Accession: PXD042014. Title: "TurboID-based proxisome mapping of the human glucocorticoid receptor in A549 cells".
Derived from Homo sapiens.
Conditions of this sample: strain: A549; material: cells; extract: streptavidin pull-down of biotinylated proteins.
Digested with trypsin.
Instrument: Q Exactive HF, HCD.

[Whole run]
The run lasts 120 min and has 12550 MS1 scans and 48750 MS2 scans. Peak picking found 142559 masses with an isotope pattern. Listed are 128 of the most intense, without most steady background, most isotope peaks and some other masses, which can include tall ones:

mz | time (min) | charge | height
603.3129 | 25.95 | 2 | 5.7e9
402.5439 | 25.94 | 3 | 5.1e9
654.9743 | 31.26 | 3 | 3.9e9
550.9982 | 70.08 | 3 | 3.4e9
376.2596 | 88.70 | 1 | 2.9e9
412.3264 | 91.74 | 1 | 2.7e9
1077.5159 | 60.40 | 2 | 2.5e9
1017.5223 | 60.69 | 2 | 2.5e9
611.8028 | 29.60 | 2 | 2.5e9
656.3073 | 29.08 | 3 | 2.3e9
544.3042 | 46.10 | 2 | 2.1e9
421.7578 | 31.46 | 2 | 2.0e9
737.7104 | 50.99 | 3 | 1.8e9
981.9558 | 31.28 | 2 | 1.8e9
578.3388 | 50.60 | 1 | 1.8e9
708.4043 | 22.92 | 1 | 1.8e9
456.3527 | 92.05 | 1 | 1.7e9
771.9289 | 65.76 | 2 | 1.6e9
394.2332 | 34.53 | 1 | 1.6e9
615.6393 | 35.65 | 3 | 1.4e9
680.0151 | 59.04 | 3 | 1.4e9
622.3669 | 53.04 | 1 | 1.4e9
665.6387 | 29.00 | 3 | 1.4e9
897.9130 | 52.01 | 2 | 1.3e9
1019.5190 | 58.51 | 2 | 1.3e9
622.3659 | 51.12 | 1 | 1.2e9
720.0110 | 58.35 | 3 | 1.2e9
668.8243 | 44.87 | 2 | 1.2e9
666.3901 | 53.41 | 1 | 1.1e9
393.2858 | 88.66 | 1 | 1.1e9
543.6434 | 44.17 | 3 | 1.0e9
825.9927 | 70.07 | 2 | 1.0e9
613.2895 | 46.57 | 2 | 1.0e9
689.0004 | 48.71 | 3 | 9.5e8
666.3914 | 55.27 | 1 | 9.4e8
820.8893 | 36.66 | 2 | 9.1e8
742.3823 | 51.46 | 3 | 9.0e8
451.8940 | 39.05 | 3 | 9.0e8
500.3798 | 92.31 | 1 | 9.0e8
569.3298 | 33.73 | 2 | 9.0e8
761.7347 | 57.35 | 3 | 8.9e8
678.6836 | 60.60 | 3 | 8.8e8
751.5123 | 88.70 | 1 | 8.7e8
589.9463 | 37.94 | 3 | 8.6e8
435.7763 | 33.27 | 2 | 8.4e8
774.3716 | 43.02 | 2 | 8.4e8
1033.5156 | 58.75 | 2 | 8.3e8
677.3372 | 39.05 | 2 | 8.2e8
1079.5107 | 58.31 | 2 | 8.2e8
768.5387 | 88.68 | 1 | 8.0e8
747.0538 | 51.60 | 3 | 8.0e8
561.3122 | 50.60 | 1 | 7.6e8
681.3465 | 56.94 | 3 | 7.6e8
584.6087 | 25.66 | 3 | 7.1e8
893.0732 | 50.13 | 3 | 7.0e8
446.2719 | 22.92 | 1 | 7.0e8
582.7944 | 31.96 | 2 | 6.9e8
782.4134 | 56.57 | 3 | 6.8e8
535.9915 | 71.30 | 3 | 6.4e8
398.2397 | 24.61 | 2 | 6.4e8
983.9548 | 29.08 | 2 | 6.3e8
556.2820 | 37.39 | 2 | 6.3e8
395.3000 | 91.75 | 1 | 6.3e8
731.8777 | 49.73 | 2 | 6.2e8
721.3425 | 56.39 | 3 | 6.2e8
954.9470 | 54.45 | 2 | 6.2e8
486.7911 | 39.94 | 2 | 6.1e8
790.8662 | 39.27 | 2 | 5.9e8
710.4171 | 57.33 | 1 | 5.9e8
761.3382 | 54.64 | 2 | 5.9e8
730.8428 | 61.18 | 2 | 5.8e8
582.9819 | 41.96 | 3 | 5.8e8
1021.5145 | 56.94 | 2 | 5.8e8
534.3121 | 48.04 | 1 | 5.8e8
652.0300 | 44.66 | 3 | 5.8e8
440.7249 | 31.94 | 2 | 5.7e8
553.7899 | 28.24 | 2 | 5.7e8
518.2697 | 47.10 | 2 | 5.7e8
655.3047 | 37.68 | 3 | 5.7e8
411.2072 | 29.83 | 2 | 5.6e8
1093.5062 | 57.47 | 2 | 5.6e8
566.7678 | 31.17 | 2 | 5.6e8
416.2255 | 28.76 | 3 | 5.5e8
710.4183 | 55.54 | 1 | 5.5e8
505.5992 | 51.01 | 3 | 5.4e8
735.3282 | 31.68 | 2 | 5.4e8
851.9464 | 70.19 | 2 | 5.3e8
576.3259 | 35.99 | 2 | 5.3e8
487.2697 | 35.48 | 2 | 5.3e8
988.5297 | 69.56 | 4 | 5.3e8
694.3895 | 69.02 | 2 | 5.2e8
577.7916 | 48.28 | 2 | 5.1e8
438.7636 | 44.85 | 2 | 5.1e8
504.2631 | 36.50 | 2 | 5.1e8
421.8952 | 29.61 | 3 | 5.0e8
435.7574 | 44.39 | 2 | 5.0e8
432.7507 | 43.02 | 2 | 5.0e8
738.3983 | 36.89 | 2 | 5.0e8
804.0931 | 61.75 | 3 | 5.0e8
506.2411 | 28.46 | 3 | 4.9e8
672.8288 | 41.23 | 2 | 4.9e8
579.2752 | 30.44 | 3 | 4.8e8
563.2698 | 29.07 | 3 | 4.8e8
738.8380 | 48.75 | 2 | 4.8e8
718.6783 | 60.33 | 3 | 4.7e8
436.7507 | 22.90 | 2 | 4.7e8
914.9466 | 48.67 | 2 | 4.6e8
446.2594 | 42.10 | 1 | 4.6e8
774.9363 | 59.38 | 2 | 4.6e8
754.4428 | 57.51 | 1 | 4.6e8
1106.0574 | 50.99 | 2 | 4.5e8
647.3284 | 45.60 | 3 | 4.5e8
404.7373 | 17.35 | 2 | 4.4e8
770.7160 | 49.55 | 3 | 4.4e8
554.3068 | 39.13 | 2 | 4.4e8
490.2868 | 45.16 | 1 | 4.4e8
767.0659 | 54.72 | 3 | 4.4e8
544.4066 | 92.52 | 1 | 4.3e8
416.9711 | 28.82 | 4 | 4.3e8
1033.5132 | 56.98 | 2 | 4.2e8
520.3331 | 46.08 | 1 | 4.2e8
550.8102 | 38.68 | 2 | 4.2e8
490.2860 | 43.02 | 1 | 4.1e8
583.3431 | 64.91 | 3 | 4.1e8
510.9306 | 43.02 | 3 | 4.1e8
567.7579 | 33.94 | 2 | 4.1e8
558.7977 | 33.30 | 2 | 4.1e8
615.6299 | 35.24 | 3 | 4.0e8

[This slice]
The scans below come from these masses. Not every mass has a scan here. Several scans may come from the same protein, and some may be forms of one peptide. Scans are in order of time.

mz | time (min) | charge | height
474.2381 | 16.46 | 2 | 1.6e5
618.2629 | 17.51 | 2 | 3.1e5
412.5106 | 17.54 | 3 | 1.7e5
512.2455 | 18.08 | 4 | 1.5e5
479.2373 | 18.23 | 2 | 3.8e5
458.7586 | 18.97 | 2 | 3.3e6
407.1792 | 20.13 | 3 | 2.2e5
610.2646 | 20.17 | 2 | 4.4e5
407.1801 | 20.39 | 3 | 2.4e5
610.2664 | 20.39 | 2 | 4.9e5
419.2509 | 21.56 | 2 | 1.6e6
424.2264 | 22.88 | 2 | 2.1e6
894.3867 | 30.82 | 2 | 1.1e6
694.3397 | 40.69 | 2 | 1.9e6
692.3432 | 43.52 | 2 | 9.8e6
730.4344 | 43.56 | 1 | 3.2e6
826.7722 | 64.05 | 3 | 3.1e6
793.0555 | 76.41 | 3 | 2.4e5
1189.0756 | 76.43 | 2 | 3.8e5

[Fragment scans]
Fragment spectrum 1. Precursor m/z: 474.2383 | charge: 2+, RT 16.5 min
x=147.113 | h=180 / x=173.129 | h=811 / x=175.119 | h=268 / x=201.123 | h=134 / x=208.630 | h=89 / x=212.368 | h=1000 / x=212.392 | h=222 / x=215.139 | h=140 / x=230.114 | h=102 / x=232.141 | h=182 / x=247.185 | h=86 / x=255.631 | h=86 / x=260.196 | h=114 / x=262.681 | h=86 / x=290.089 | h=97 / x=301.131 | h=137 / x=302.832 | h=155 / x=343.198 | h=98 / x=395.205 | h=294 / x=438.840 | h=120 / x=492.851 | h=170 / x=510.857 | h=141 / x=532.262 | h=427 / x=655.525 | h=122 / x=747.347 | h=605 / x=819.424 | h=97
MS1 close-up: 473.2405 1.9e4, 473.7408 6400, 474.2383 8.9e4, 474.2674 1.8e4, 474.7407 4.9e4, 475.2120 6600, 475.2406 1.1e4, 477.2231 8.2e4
Ranked matches: {"SLSQHYGR": "confident"}
Peak labels: 175.119: y1 +R, 232.141: y2 +G, 395.205: y3 +Y, 532.262: y4 +H, 747.347: y6 +SQ, 201.123: b2 +SL, 173.129: a2, 301.131: int HY

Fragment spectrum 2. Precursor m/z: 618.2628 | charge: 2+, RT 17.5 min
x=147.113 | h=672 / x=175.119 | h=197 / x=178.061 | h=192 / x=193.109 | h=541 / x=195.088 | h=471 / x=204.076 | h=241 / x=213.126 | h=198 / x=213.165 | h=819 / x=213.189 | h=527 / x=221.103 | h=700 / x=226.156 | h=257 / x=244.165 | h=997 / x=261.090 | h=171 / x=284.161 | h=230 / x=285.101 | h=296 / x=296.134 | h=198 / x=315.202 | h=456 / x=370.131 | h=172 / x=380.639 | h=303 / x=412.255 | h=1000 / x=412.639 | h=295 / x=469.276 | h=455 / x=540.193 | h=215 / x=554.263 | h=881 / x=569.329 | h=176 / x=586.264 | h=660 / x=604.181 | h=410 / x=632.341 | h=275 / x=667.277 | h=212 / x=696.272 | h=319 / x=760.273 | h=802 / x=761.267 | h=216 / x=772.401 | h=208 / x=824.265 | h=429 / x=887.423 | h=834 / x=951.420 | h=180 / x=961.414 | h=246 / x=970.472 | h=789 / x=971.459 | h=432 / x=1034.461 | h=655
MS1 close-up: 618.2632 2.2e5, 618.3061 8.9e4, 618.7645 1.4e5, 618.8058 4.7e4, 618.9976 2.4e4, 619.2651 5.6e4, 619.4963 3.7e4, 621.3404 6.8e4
Ranked matches: {"HM[Oxidation]DGM[Oxidation]YGPPAK": "confident"}
Peak labels: 147.113: y1 +K, 315.202: y3 +PA, 412.255: y4 +P, 469.276: y5 +G, 632.341: y6 +Y, 951.420: y9 +DGM[Oxidation], 285.101: b2 +HM[Oxidation], 604.181: b5 +DGM[Oxidation], 824.265: b7 +YG, 412.639: b7^2, 772.401: y8-CH4SO, 887.423: y9-CH4SO, 1034.461: y10-CH4SO, 221.103: b2-CH4SO, 760.273: b7-CH4SO, 586.264: precursor-CH4SO^2

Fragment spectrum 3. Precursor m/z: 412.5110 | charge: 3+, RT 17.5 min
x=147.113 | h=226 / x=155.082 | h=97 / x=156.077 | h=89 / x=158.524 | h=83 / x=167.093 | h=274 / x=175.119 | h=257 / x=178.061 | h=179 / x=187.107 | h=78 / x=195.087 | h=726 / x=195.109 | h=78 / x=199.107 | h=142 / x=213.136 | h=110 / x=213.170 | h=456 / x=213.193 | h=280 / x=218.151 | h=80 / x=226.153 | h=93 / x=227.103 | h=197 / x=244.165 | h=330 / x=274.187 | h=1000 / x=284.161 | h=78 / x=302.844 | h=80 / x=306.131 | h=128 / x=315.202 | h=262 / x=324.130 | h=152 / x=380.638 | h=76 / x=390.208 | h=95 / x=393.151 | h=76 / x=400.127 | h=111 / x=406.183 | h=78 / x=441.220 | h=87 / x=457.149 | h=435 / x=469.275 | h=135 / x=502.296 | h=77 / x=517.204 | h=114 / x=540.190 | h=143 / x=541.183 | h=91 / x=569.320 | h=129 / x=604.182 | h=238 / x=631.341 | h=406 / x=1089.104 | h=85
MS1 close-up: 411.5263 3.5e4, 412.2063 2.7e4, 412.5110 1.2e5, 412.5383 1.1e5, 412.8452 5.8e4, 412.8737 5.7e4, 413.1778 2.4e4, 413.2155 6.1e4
The same neutral mass as scan 2, in a different charge state and at about the same time. Recurring here: that scan's b5, y1, y3 and y5.
Ranked matches: {"HM[Oxidation]DGM[Oxidation]YGPPAK": "confident"}
Peak labels: 147.113: y1 +K, 218.151: y2 +A, 315.202: y3 +P, 469.275: y5 +GP, 400.127: b3 +HM[Oxidation]D, 457.149: b4 +G, 604.182: b5 +M[Oxidation], 393.151: b4-CH4SO, 540.190: b5-CH4SO

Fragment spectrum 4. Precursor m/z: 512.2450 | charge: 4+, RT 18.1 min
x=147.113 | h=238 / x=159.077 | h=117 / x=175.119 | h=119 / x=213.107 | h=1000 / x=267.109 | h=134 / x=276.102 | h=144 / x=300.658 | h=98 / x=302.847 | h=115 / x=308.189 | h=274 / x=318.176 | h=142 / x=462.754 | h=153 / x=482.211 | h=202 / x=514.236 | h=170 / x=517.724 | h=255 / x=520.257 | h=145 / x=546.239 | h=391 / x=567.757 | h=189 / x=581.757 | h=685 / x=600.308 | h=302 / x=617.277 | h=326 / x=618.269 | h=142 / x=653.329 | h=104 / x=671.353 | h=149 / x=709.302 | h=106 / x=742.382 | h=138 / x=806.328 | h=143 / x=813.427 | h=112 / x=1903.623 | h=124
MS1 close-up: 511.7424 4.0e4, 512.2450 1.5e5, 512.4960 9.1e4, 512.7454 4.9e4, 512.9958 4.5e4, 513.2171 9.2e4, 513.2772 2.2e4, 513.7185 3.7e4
Ranked matches: {"HELNM[Oxidation]AHNAGAAAAAGTHSAK": "confident"}
Peak labels: 147.113: y1 +K, 600.308: y6, 300.658: y6^2, 671.353: y7 +A, 742.382: y8 +A, 813.427: y9 +A, 267.109: b2 +HE, 482.211: b8^2, 517.724: b9^2 +A, 546.239: b10^2 +G, 581.757: b11^2 +A, 617.277: b12^2 +A, 213.107: y4-NH3^2, 653.329: y7-H2O, 159.077: int GT

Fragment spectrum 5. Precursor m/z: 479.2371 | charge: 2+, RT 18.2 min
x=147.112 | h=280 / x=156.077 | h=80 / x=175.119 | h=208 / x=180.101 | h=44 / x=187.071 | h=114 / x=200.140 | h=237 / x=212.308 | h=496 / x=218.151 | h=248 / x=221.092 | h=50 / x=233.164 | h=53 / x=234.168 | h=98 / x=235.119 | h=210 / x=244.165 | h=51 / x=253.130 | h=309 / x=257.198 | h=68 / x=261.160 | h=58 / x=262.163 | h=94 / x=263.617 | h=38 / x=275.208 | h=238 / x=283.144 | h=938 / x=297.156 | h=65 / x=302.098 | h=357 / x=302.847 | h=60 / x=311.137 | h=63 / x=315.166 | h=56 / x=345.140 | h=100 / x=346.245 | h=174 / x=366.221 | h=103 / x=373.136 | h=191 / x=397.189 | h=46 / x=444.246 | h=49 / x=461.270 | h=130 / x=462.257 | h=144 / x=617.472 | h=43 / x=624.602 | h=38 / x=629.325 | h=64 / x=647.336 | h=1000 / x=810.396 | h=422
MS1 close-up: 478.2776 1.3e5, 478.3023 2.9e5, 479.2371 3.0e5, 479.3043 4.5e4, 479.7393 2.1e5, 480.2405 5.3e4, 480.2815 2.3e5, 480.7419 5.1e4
Ranked matches: {"FYGEDAKK": "confident"}
Peak labels: 147.112: y1 +K, 275.208: y2 +K, 346.245: y3 +A, 461.270: y4 +D, 647.336: y6 +GE, 810.396: y7 +Y, 311.137: b2 +FY, 257.198: y2-H2O, 444.246: y4-NH3, 629.325: y6-H2O, 315.166: y6-H2O^2, 397.189: y7-NH3^2, 283.144: a2, 187.071: int GE, 200.140: int AK, 221.092: int YG, 302.098: int GED, 373.136: int GEDA

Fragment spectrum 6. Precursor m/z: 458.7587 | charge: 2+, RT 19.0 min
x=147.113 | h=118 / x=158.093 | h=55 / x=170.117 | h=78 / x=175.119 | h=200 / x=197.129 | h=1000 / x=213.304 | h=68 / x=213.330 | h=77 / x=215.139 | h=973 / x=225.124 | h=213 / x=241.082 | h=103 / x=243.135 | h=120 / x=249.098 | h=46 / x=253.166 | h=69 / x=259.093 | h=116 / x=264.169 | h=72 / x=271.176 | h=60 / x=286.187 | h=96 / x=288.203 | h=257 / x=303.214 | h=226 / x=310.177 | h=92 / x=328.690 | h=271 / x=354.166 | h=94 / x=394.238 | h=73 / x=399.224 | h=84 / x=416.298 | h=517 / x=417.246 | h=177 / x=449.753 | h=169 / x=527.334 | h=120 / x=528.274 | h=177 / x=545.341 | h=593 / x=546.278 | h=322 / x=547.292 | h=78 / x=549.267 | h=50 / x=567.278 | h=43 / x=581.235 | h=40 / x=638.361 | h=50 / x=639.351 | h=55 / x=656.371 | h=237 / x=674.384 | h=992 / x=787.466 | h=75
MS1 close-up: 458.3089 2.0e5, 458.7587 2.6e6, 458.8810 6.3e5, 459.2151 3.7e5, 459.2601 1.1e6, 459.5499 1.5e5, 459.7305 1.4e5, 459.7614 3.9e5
Ranked matches: {"ELEELKR": "likely", "ELEEIRK": "unlikely"}
Peak labels (best match): 175.119: y1 +R, 303.214: y2 +K, 416.298: y3 +L, 545.341: y4 +E, 674.384: y5 +E, 787.466: y6 +L, 394.238: y6^2, 243.135: b2 +EL, 158.093: y1-NH3, 286.187: y2-NH3, 527.334: y4-H2O, 264.169: y4-H2O^2, 656.371: y5-H2O, 328.690: y5-H2O^2, 225.124: b2-H2O, 354.166: b3-H2O, 215.139: a2, 449.753: precursor-H2O^2, 241.082: int EE-H2O, 259.093: int EE

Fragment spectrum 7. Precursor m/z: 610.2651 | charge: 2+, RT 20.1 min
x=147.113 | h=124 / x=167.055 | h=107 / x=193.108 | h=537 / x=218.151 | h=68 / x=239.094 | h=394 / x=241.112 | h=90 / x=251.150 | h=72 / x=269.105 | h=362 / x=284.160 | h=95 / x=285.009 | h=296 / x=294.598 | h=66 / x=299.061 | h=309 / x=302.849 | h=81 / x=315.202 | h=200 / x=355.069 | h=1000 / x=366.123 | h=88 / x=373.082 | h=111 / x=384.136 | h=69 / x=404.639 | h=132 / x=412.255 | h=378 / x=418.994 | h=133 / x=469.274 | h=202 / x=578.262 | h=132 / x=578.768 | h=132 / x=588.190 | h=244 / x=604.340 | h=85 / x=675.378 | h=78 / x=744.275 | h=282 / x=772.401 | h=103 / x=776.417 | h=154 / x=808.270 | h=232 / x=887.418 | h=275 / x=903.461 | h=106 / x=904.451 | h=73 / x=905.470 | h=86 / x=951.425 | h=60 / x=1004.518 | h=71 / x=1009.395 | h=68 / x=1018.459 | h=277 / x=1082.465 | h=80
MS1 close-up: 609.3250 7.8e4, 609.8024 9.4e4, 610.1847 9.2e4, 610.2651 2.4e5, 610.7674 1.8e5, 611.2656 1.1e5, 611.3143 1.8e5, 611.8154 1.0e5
Relative to scan 2, the neutral mass is about 16.00 Da lighter. The peaks in common include that scan's y1, y3, y4, y5 and y9. Moved by the same mass, divided by the ion's charge: that scan's b2 to 269.105, b5 to 588.190, b7 to 808.270, b7^2 to 404.639.
Ranked matches: {"HMDGM[Oxidation]YGPPAK": "confident"}
Peak labels: 147.113: y1 +K, 218.151: y2 +A, 315.202: y3 +P, 412.255: y4 +P, 469.274: y5 +G, 951.425: y9, 1082.465: y10 +M, 269.105: b2 +HM, 384.136: b3 +D, 588.190: b5 +GM[Oxidation], 294.598: b5^2, 808.270: b7 +YG, 404.639: b7^2, 772.401: y8-CH4SO, 887.418: y9-CH4SO, 1018.459: y10-CH4SO, 366.123: b3-H2O, 744.275: b7-CH4SO, 241.112: a2, 578.262: precursor-CH4SO^2, 578.768: precursor-CH4SO^2 isotope

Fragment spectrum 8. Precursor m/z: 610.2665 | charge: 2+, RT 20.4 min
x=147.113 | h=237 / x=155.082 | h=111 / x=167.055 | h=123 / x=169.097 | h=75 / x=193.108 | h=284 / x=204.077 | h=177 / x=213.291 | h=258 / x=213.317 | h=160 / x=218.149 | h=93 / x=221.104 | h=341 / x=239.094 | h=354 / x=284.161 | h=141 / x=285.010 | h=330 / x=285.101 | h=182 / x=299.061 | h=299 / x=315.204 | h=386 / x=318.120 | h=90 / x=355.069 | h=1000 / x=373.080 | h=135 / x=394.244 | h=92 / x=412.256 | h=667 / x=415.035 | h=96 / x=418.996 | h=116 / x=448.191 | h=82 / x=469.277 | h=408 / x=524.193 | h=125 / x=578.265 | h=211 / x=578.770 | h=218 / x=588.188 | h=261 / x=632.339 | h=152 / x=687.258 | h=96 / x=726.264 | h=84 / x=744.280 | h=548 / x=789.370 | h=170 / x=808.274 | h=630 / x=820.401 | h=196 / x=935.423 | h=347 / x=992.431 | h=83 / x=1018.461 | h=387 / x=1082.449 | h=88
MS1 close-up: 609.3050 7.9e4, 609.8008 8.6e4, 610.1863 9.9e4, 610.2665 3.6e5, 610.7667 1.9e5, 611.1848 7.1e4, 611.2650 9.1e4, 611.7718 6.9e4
Same precursor as scan 7 and at about the same time. A modification may sit on another residue here, which would move the fragments between the two sites. The peaks in common include that scan's b5, b7, y1, y2, y3, y4 and y5.
Ranked matches: {"HM[Oxidation]DGMYGPPAK": "confident"}
Peak labels: 147.113: y1 +K, 218.149: y2 +A, 315.204: y3 +P, 412.256: y4 +P, 469.277: y5 +G, 632.339: y6 +Y, 820.401: y8 +GM, 935.423: y9 +D, 285.101: b2 +HM[Oxidation], 588.188: b5 +DGM, 808.274: b7 +YG, 394.244: y4-H2O, 1018.461: y10-CH4SO, 221.104: b2-CH4SO, 524.193: b5-CH4SO, 687.258: b6-CH4SO, 744.280: b7-CH4SO, 578.265: precursor-CH4SO^2, 578.770: precursor-CH4SO^2 isotope

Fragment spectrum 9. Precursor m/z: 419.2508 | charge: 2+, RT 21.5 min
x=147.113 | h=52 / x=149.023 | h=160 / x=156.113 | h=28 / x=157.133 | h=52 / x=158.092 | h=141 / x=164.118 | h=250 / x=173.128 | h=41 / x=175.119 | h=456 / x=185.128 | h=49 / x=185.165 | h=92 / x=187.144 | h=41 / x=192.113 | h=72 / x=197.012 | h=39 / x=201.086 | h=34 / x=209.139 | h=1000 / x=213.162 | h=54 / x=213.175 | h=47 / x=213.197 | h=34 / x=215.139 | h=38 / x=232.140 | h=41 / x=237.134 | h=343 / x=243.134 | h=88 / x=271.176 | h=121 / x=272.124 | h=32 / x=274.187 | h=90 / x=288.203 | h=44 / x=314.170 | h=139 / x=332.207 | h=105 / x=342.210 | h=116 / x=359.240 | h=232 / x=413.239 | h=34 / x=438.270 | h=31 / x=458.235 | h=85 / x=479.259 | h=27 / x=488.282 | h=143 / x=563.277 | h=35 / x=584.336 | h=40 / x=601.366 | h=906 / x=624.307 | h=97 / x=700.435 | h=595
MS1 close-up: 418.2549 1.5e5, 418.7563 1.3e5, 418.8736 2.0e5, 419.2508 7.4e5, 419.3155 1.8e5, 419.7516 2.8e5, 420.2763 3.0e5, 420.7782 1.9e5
Ranked matches: {"VIHEALR": "probable"}
Peak labels: 175.119: y1 +R, 288.203: y2 +L, 359.240: y3 +A, 488.282: y4 +E, 213.162: b2 +VI, 479.259: b4 +HE, 158.092: y1-NH3, 271.176: y2-NH3, 342.210: y3-NH3, 332.207: b3-H2O, 185.165: a2, 314.170: int EAL

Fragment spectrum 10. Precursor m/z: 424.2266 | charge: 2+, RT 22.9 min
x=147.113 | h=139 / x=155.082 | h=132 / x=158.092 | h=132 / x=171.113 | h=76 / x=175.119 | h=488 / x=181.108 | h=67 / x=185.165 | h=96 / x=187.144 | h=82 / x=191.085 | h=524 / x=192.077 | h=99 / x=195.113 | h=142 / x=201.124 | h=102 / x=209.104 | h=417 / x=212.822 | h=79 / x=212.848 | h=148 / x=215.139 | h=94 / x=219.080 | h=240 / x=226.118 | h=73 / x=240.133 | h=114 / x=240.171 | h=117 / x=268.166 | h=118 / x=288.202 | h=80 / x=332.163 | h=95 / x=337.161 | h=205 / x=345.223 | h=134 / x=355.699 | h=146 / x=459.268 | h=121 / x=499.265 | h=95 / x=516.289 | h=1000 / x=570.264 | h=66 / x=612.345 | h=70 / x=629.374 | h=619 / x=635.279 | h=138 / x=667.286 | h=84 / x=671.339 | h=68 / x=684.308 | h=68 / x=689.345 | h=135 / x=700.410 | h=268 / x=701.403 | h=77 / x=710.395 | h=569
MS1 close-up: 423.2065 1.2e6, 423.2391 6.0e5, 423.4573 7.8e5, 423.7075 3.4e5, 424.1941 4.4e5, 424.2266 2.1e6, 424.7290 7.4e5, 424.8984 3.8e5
Ranked matches: {"M[Oxidation]ALGNGLR": "confident"}
Peak labels: 175.119: y1 +R, 288.202: y2 +L, 345.223: y3 +G, 459.268: y4 +N, 516.289: y5 +G, 629.374: y6 +L, 700.410: y7 +A, 219.080: b2 +M[Oxidation]A, 332.163: b3 +L, 158.092: y1-NH3, 499.265: y5-NH3, 612.345: y6-NH3, 155.082: b2-CH4SO, 268.166: b3-CH4SO, 191.085: a2, 171.113: int LG

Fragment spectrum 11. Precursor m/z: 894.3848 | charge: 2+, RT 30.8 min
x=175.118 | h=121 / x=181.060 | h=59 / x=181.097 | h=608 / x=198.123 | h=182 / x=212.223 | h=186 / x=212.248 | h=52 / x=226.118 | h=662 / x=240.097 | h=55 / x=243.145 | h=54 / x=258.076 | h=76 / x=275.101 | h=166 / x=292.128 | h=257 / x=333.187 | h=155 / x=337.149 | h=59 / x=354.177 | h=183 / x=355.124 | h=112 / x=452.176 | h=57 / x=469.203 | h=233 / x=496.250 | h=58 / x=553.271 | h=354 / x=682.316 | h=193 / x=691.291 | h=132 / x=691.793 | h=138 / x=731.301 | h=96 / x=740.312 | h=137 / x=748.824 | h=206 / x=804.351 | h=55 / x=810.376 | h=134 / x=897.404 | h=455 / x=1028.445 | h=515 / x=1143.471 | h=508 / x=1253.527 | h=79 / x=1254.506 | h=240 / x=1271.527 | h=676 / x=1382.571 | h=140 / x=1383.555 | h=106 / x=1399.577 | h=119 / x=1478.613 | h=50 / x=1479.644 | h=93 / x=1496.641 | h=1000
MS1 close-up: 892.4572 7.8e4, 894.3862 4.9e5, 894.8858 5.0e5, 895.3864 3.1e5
Ranked matches: {"YQPQQDMSQEGYGTR": "confident"}
Peak labels: 175.118: y1 +R, 333.187: y3 +GT, 496.250: y4 +Y, 553.271: y5 +G, 682.316: y6 +E, 810.376: y7 +Q, 897.404: y8 +S, 1028.445: y9 +M, 1143.471: y10 +D, 1271.527: y11 +Q, 1399.577: y12 +Q, 1496.641: y13 +P, 748.824: y13^2, 292.128: b2 +YQ, 1253.527: y11-H2O, 1254.506: y11-NH3, 1382.571: y12-NH3, 691.291: y12-H2O^2, 740.312: y13-NH3^2, 275.101: b2-NH3, 198.123: int QP-CO, 226.118: int QP, 354.177: int QPQ, 469.203: int PQQD, 691.793: y12-H2O^2 isotope

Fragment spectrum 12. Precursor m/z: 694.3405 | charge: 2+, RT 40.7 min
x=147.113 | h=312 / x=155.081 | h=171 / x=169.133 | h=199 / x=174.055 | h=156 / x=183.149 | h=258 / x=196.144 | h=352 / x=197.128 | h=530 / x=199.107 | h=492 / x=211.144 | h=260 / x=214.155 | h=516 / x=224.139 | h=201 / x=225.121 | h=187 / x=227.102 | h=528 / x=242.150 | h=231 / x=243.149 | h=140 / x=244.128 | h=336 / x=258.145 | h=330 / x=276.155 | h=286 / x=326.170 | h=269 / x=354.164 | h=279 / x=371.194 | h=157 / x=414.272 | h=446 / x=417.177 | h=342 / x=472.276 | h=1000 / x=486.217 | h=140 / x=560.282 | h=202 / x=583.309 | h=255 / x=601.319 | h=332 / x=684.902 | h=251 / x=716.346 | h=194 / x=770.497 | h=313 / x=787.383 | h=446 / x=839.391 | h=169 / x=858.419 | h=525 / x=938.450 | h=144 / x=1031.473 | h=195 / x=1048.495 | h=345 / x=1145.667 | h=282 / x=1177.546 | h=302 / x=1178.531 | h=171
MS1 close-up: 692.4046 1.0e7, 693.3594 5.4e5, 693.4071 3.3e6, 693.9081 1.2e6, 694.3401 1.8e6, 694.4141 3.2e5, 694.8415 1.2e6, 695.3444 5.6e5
Ranked matches: {"LPEW[Trp->Kynurenin]AADEPVEK": "probable"}
Peak labels: 147.113: y1 +K, 276.155: y2 +E, 472.276: y4 +PV, 601.319: y5 +E, 716.346: y6 +D, 787.383: y7 +A, 858.419: y8 +A, 1048.495: y9 +W[Trp->Kynurenin], 1177.546: y10 +E, 211.144: b2 +LP, 258.145: y2-H2O, 583.309: y5-H2O, 1031.473: y9-NH3, 183.149: a2, 169.133: int PV-CO, 197.128: int PV, 199.107: int PE-CO, 227.102: int PE, 326.170: int EPV, 417.177: int PEW[Trp->Kynurenin]

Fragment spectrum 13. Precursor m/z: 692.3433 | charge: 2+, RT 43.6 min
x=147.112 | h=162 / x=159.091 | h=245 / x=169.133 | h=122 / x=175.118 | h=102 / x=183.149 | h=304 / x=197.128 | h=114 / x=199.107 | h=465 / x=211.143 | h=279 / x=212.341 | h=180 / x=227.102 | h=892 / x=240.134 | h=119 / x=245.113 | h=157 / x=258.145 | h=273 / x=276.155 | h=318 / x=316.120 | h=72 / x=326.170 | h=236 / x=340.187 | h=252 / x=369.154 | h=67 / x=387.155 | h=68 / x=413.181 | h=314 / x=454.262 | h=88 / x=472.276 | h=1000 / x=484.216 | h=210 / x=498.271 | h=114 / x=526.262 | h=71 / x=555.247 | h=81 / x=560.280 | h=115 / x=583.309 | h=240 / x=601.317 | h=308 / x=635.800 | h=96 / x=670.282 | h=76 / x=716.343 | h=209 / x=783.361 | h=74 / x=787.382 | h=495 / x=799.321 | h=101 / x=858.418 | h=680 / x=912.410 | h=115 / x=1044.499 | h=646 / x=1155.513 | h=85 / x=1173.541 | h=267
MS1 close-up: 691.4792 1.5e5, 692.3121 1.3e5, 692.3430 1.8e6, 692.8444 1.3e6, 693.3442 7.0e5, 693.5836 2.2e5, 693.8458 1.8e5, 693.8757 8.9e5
Relative to scan 12, the neutral mass is about 3.99 Da lighter. Recurring here: that scan's b2, y1, y2, y4, y5, y6, y7 and y8. Moved by the same mass: scan 12's y9 to 1044.499, y10 to 1173.541.
Ranked matches: {"LPEWAADEPVEK": "confident"}
Peak labels: 147.112: y1 +K, 276.155: y2 +E, 472.276: y4 +PV, 601.317: y5 +E, 716.343: y6 +D, 787.382: y7 +A, 858.418: y8 +A, 1044.499: y9 +W, 1173.541: y10 +E, 635.800: y11^2 +P, 211.143: b2 +LP, 340.187: b3 +E, 526.262: b4 +W, 783.361: b7 +AAD, 912.410: b8 +E, 258.145: y2-H2O, 454.262: y4-H2O, 583.309: y5-H2O, 183.149: a2, 498.271: a4, 169.133: int PV-CO, 197.128: int PV, 199.107: int PE-CO, 227.102: int PE, 326.170: int EPV, 413.181: int PEW, 484.216: int PEWA, 670.282: int PEWAAD, 159.091: immonium W

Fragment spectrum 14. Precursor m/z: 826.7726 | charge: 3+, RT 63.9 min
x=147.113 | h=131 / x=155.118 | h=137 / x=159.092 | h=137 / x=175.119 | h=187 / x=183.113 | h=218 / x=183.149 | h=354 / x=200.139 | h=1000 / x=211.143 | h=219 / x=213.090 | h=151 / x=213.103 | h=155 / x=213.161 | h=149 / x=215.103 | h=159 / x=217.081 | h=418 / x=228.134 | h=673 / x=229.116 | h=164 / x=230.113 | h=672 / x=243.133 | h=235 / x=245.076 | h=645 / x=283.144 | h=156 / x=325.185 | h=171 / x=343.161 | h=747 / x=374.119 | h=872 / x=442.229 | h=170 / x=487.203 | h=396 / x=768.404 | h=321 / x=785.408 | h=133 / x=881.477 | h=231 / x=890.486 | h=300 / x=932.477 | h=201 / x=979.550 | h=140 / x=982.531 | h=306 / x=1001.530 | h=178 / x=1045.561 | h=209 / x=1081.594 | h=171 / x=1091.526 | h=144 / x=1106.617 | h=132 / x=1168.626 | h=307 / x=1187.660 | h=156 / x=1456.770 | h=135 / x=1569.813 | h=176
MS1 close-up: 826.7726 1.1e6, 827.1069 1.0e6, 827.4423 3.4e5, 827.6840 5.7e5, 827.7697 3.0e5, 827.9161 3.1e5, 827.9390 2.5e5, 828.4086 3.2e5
Ranked matches: {"DEELVLPINSSLSVTLHQDQLK": "confident"}
Peak labels: 147.113: y1 +K, 768.404: y6, 881.477: y7 +L, 982.531: y8 +T, 1081.594: y9 +V, 1168.626: y10 +S, 1569.813: y14, 785.408: y14^2, 890.486: y16^2 +PI, 245.076: b2 +DE, 374.119: b3 +E, 487.203: b4 +L, 217.081: a2, 325.185: int PIN

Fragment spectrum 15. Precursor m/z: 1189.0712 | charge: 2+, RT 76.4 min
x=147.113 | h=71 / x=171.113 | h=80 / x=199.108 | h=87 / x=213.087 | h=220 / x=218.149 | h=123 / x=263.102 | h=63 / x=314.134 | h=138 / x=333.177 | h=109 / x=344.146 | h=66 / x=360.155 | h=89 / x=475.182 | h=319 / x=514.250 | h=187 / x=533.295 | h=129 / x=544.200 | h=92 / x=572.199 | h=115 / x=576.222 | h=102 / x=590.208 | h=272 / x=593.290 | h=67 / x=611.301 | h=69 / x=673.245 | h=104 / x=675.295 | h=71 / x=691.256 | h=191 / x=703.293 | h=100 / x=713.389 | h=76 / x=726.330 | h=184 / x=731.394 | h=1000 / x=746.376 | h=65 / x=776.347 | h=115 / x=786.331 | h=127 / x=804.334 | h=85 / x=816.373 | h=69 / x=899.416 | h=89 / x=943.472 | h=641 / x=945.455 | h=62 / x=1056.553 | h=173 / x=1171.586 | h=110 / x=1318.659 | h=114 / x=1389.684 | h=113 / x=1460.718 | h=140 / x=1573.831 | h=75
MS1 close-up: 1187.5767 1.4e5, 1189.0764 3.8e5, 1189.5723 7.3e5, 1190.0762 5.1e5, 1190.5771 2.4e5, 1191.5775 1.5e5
Ranked matches: {"TPDFDDLLAAFDIPDPTSLDAK": "confident"}
Peak labels: 147.113: y1 +K, 218.149: y2 +A, 333.177: y3 +D, 533.295: y5 +SL, 731.394: y7 +PT, 943.472: y9 +PD, 1056.553: y10 +I, 1171.586: y11 +D, 1318.659: y12 +F, 1389.684: y13 +A, 1460.718: y14 +A, 1573.831: y15 +L, 199.108: b2 +TP, 314.134: b3 +D, 576.222: b5 +FD, 691.256: b6 +D, 804.334: b7 +L, 713.389: y7-H2O, 673.245: b6-H2O, 786.331: b7-H2O, 899.416: b8-H2O, 171.113: a2, 776.347: a7, 213.087: int PD, 263.102: int DF, 344.146: int DDL, 360.155: int PDF, 475.182: int PDFD, 514.250: int PTSLD, 590.208: int PDFDD, 611.301: int PDPTSL, 703.293: int PDFDDL

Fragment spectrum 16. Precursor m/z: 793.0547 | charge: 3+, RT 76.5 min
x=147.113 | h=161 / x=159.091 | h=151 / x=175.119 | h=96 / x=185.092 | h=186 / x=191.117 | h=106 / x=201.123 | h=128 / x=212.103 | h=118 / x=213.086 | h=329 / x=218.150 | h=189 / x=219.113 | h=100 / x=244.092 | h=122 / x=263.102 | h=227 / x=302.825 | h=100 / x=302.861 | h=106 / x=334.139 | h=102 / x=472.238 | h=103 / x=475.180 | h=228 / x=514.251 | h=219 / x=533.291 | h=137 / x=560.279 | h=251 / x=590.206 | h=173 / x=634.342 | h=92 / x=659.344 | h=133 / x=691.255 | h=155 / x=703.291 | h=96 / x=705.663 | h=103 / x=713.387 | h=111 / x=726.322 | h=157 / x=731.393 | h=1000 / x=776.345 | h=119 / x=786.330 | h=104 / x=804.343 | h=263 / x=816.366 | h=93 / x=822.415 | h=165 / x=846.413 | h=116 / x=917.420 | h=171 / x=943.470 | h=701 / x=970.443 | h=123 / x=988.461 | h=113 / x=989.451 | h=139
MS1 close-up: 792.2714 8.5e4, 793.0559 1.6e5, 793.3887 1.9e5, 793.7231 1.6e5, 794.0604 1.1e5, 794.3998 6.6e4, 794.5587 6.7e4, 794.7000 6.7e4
Same neutral mass as scan 15, in a different charge state and at about the same time. Recurring here: that scan's b6, b7, y1, y2, y5, y7 and y9.
Ranked matches: {"TPDFDDLLAAFDIPDPTSLDAK": "confident"}
Peak labels: 147.113: y1 +K, 218.150: y2 +A, 533.291: y5 +SLD, 634.342: y6 +T, 731.393: y7 +P, 846.413: y8 +D, 943.470: y9 +P, 472.238: y9^2, 691.255: b6, 804.343: b7 +L, 917.420: b8 +L, 988.461: b9 +A, 201.123: y2-NH3, 713.387: y7-H2O, 786.330: b7-H2O, 970.443: b9-H2O, 776.345: a7, 185.092: int PD-CO, 191.117: int AF-CO, 213.086: int PD, 219.113: int AF, 263.102: int DF, 334.139: int AFD, 475.180: int PDFD, 514.251: int PTSLD, 590.206: int PDFDD, 703.291: int PDFDDL

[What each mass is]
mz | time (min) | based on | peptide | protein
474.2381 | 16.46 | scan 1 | SLSQHYGR | ZNF592
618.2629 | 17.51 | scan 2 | HM[Oxidation]DGM[Oxidation]YGPPAK | ARID1B
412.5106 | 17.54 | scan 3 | HM[Oxidation]DGM[Oxidation]YGPPAK | ARID1B
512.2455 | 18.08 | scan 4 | HELNM[Oxidation]AHNAGAAAAAGTHSAK | ARID1B
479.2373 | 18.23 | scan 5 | FYGEDAKK | ALDH3A1
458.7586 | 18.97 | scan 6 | ELEELKR (uncertain) | -
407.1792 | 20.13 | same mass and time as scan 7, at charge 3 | HMDGM[Oxidation]YGPPAK | ARID1B
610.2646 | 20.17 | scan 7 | HMDGM[Oxidation]YGPPAK | ARID1B
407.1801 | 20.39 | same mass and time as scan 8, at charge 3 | HM[Oxidation]DGMYGPPAK | ARID1B
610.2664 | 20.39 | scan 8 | HM[Oxidation]DGMYGPPAK | ARID1B
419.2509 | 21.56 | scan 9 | VIHEALR | -
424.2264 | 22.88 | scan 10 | M[Oxidation]ALGNGLR | SLC27A4
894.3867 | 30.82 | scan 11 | YQPQQDMSQEGYGTR | ARID1B
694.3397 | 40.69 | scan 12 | LPEW[Trp->Kynurenin]AADEPVEK | ALDH3A1
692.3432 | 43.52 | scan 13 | LPEWAADEPVEK | ALDH3A1
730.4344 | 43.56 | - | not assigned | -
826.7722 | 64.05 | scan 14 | DEELVLPINSSLSVTLHQDQLK | MVD
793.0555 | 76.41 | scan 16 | TPDFDDLLAAFDIPDPTSLDAK | ZNF592
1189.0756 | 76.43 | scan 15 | TPDFDDLLAAFDIPDPTSLDAK | ZNF592

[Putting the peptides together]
- Scans 1, 15 and 16: 2 peptides of Zinc finger protein 592 (ZNF592, Q92610). These scans cover residues 6-27 and 601-608 of its 1267 residues.
- Scans 2, 3, 4, 7, 8 and 11: 3 peptides of AT-rich interactive domain-containing protein 1B (ARID1B, Q8NFD5). These scans cover residues 80-100, 708-722 and 1445-1455 of its 2319 residues.
- Scans 5, 12 and 13: 2 peptides of Aldehyde dehydrogenase, dimeric NADP-preferring (ALDH3A1, P30838). These scans cover residues 78-89 and 271-278 of its 453 residues.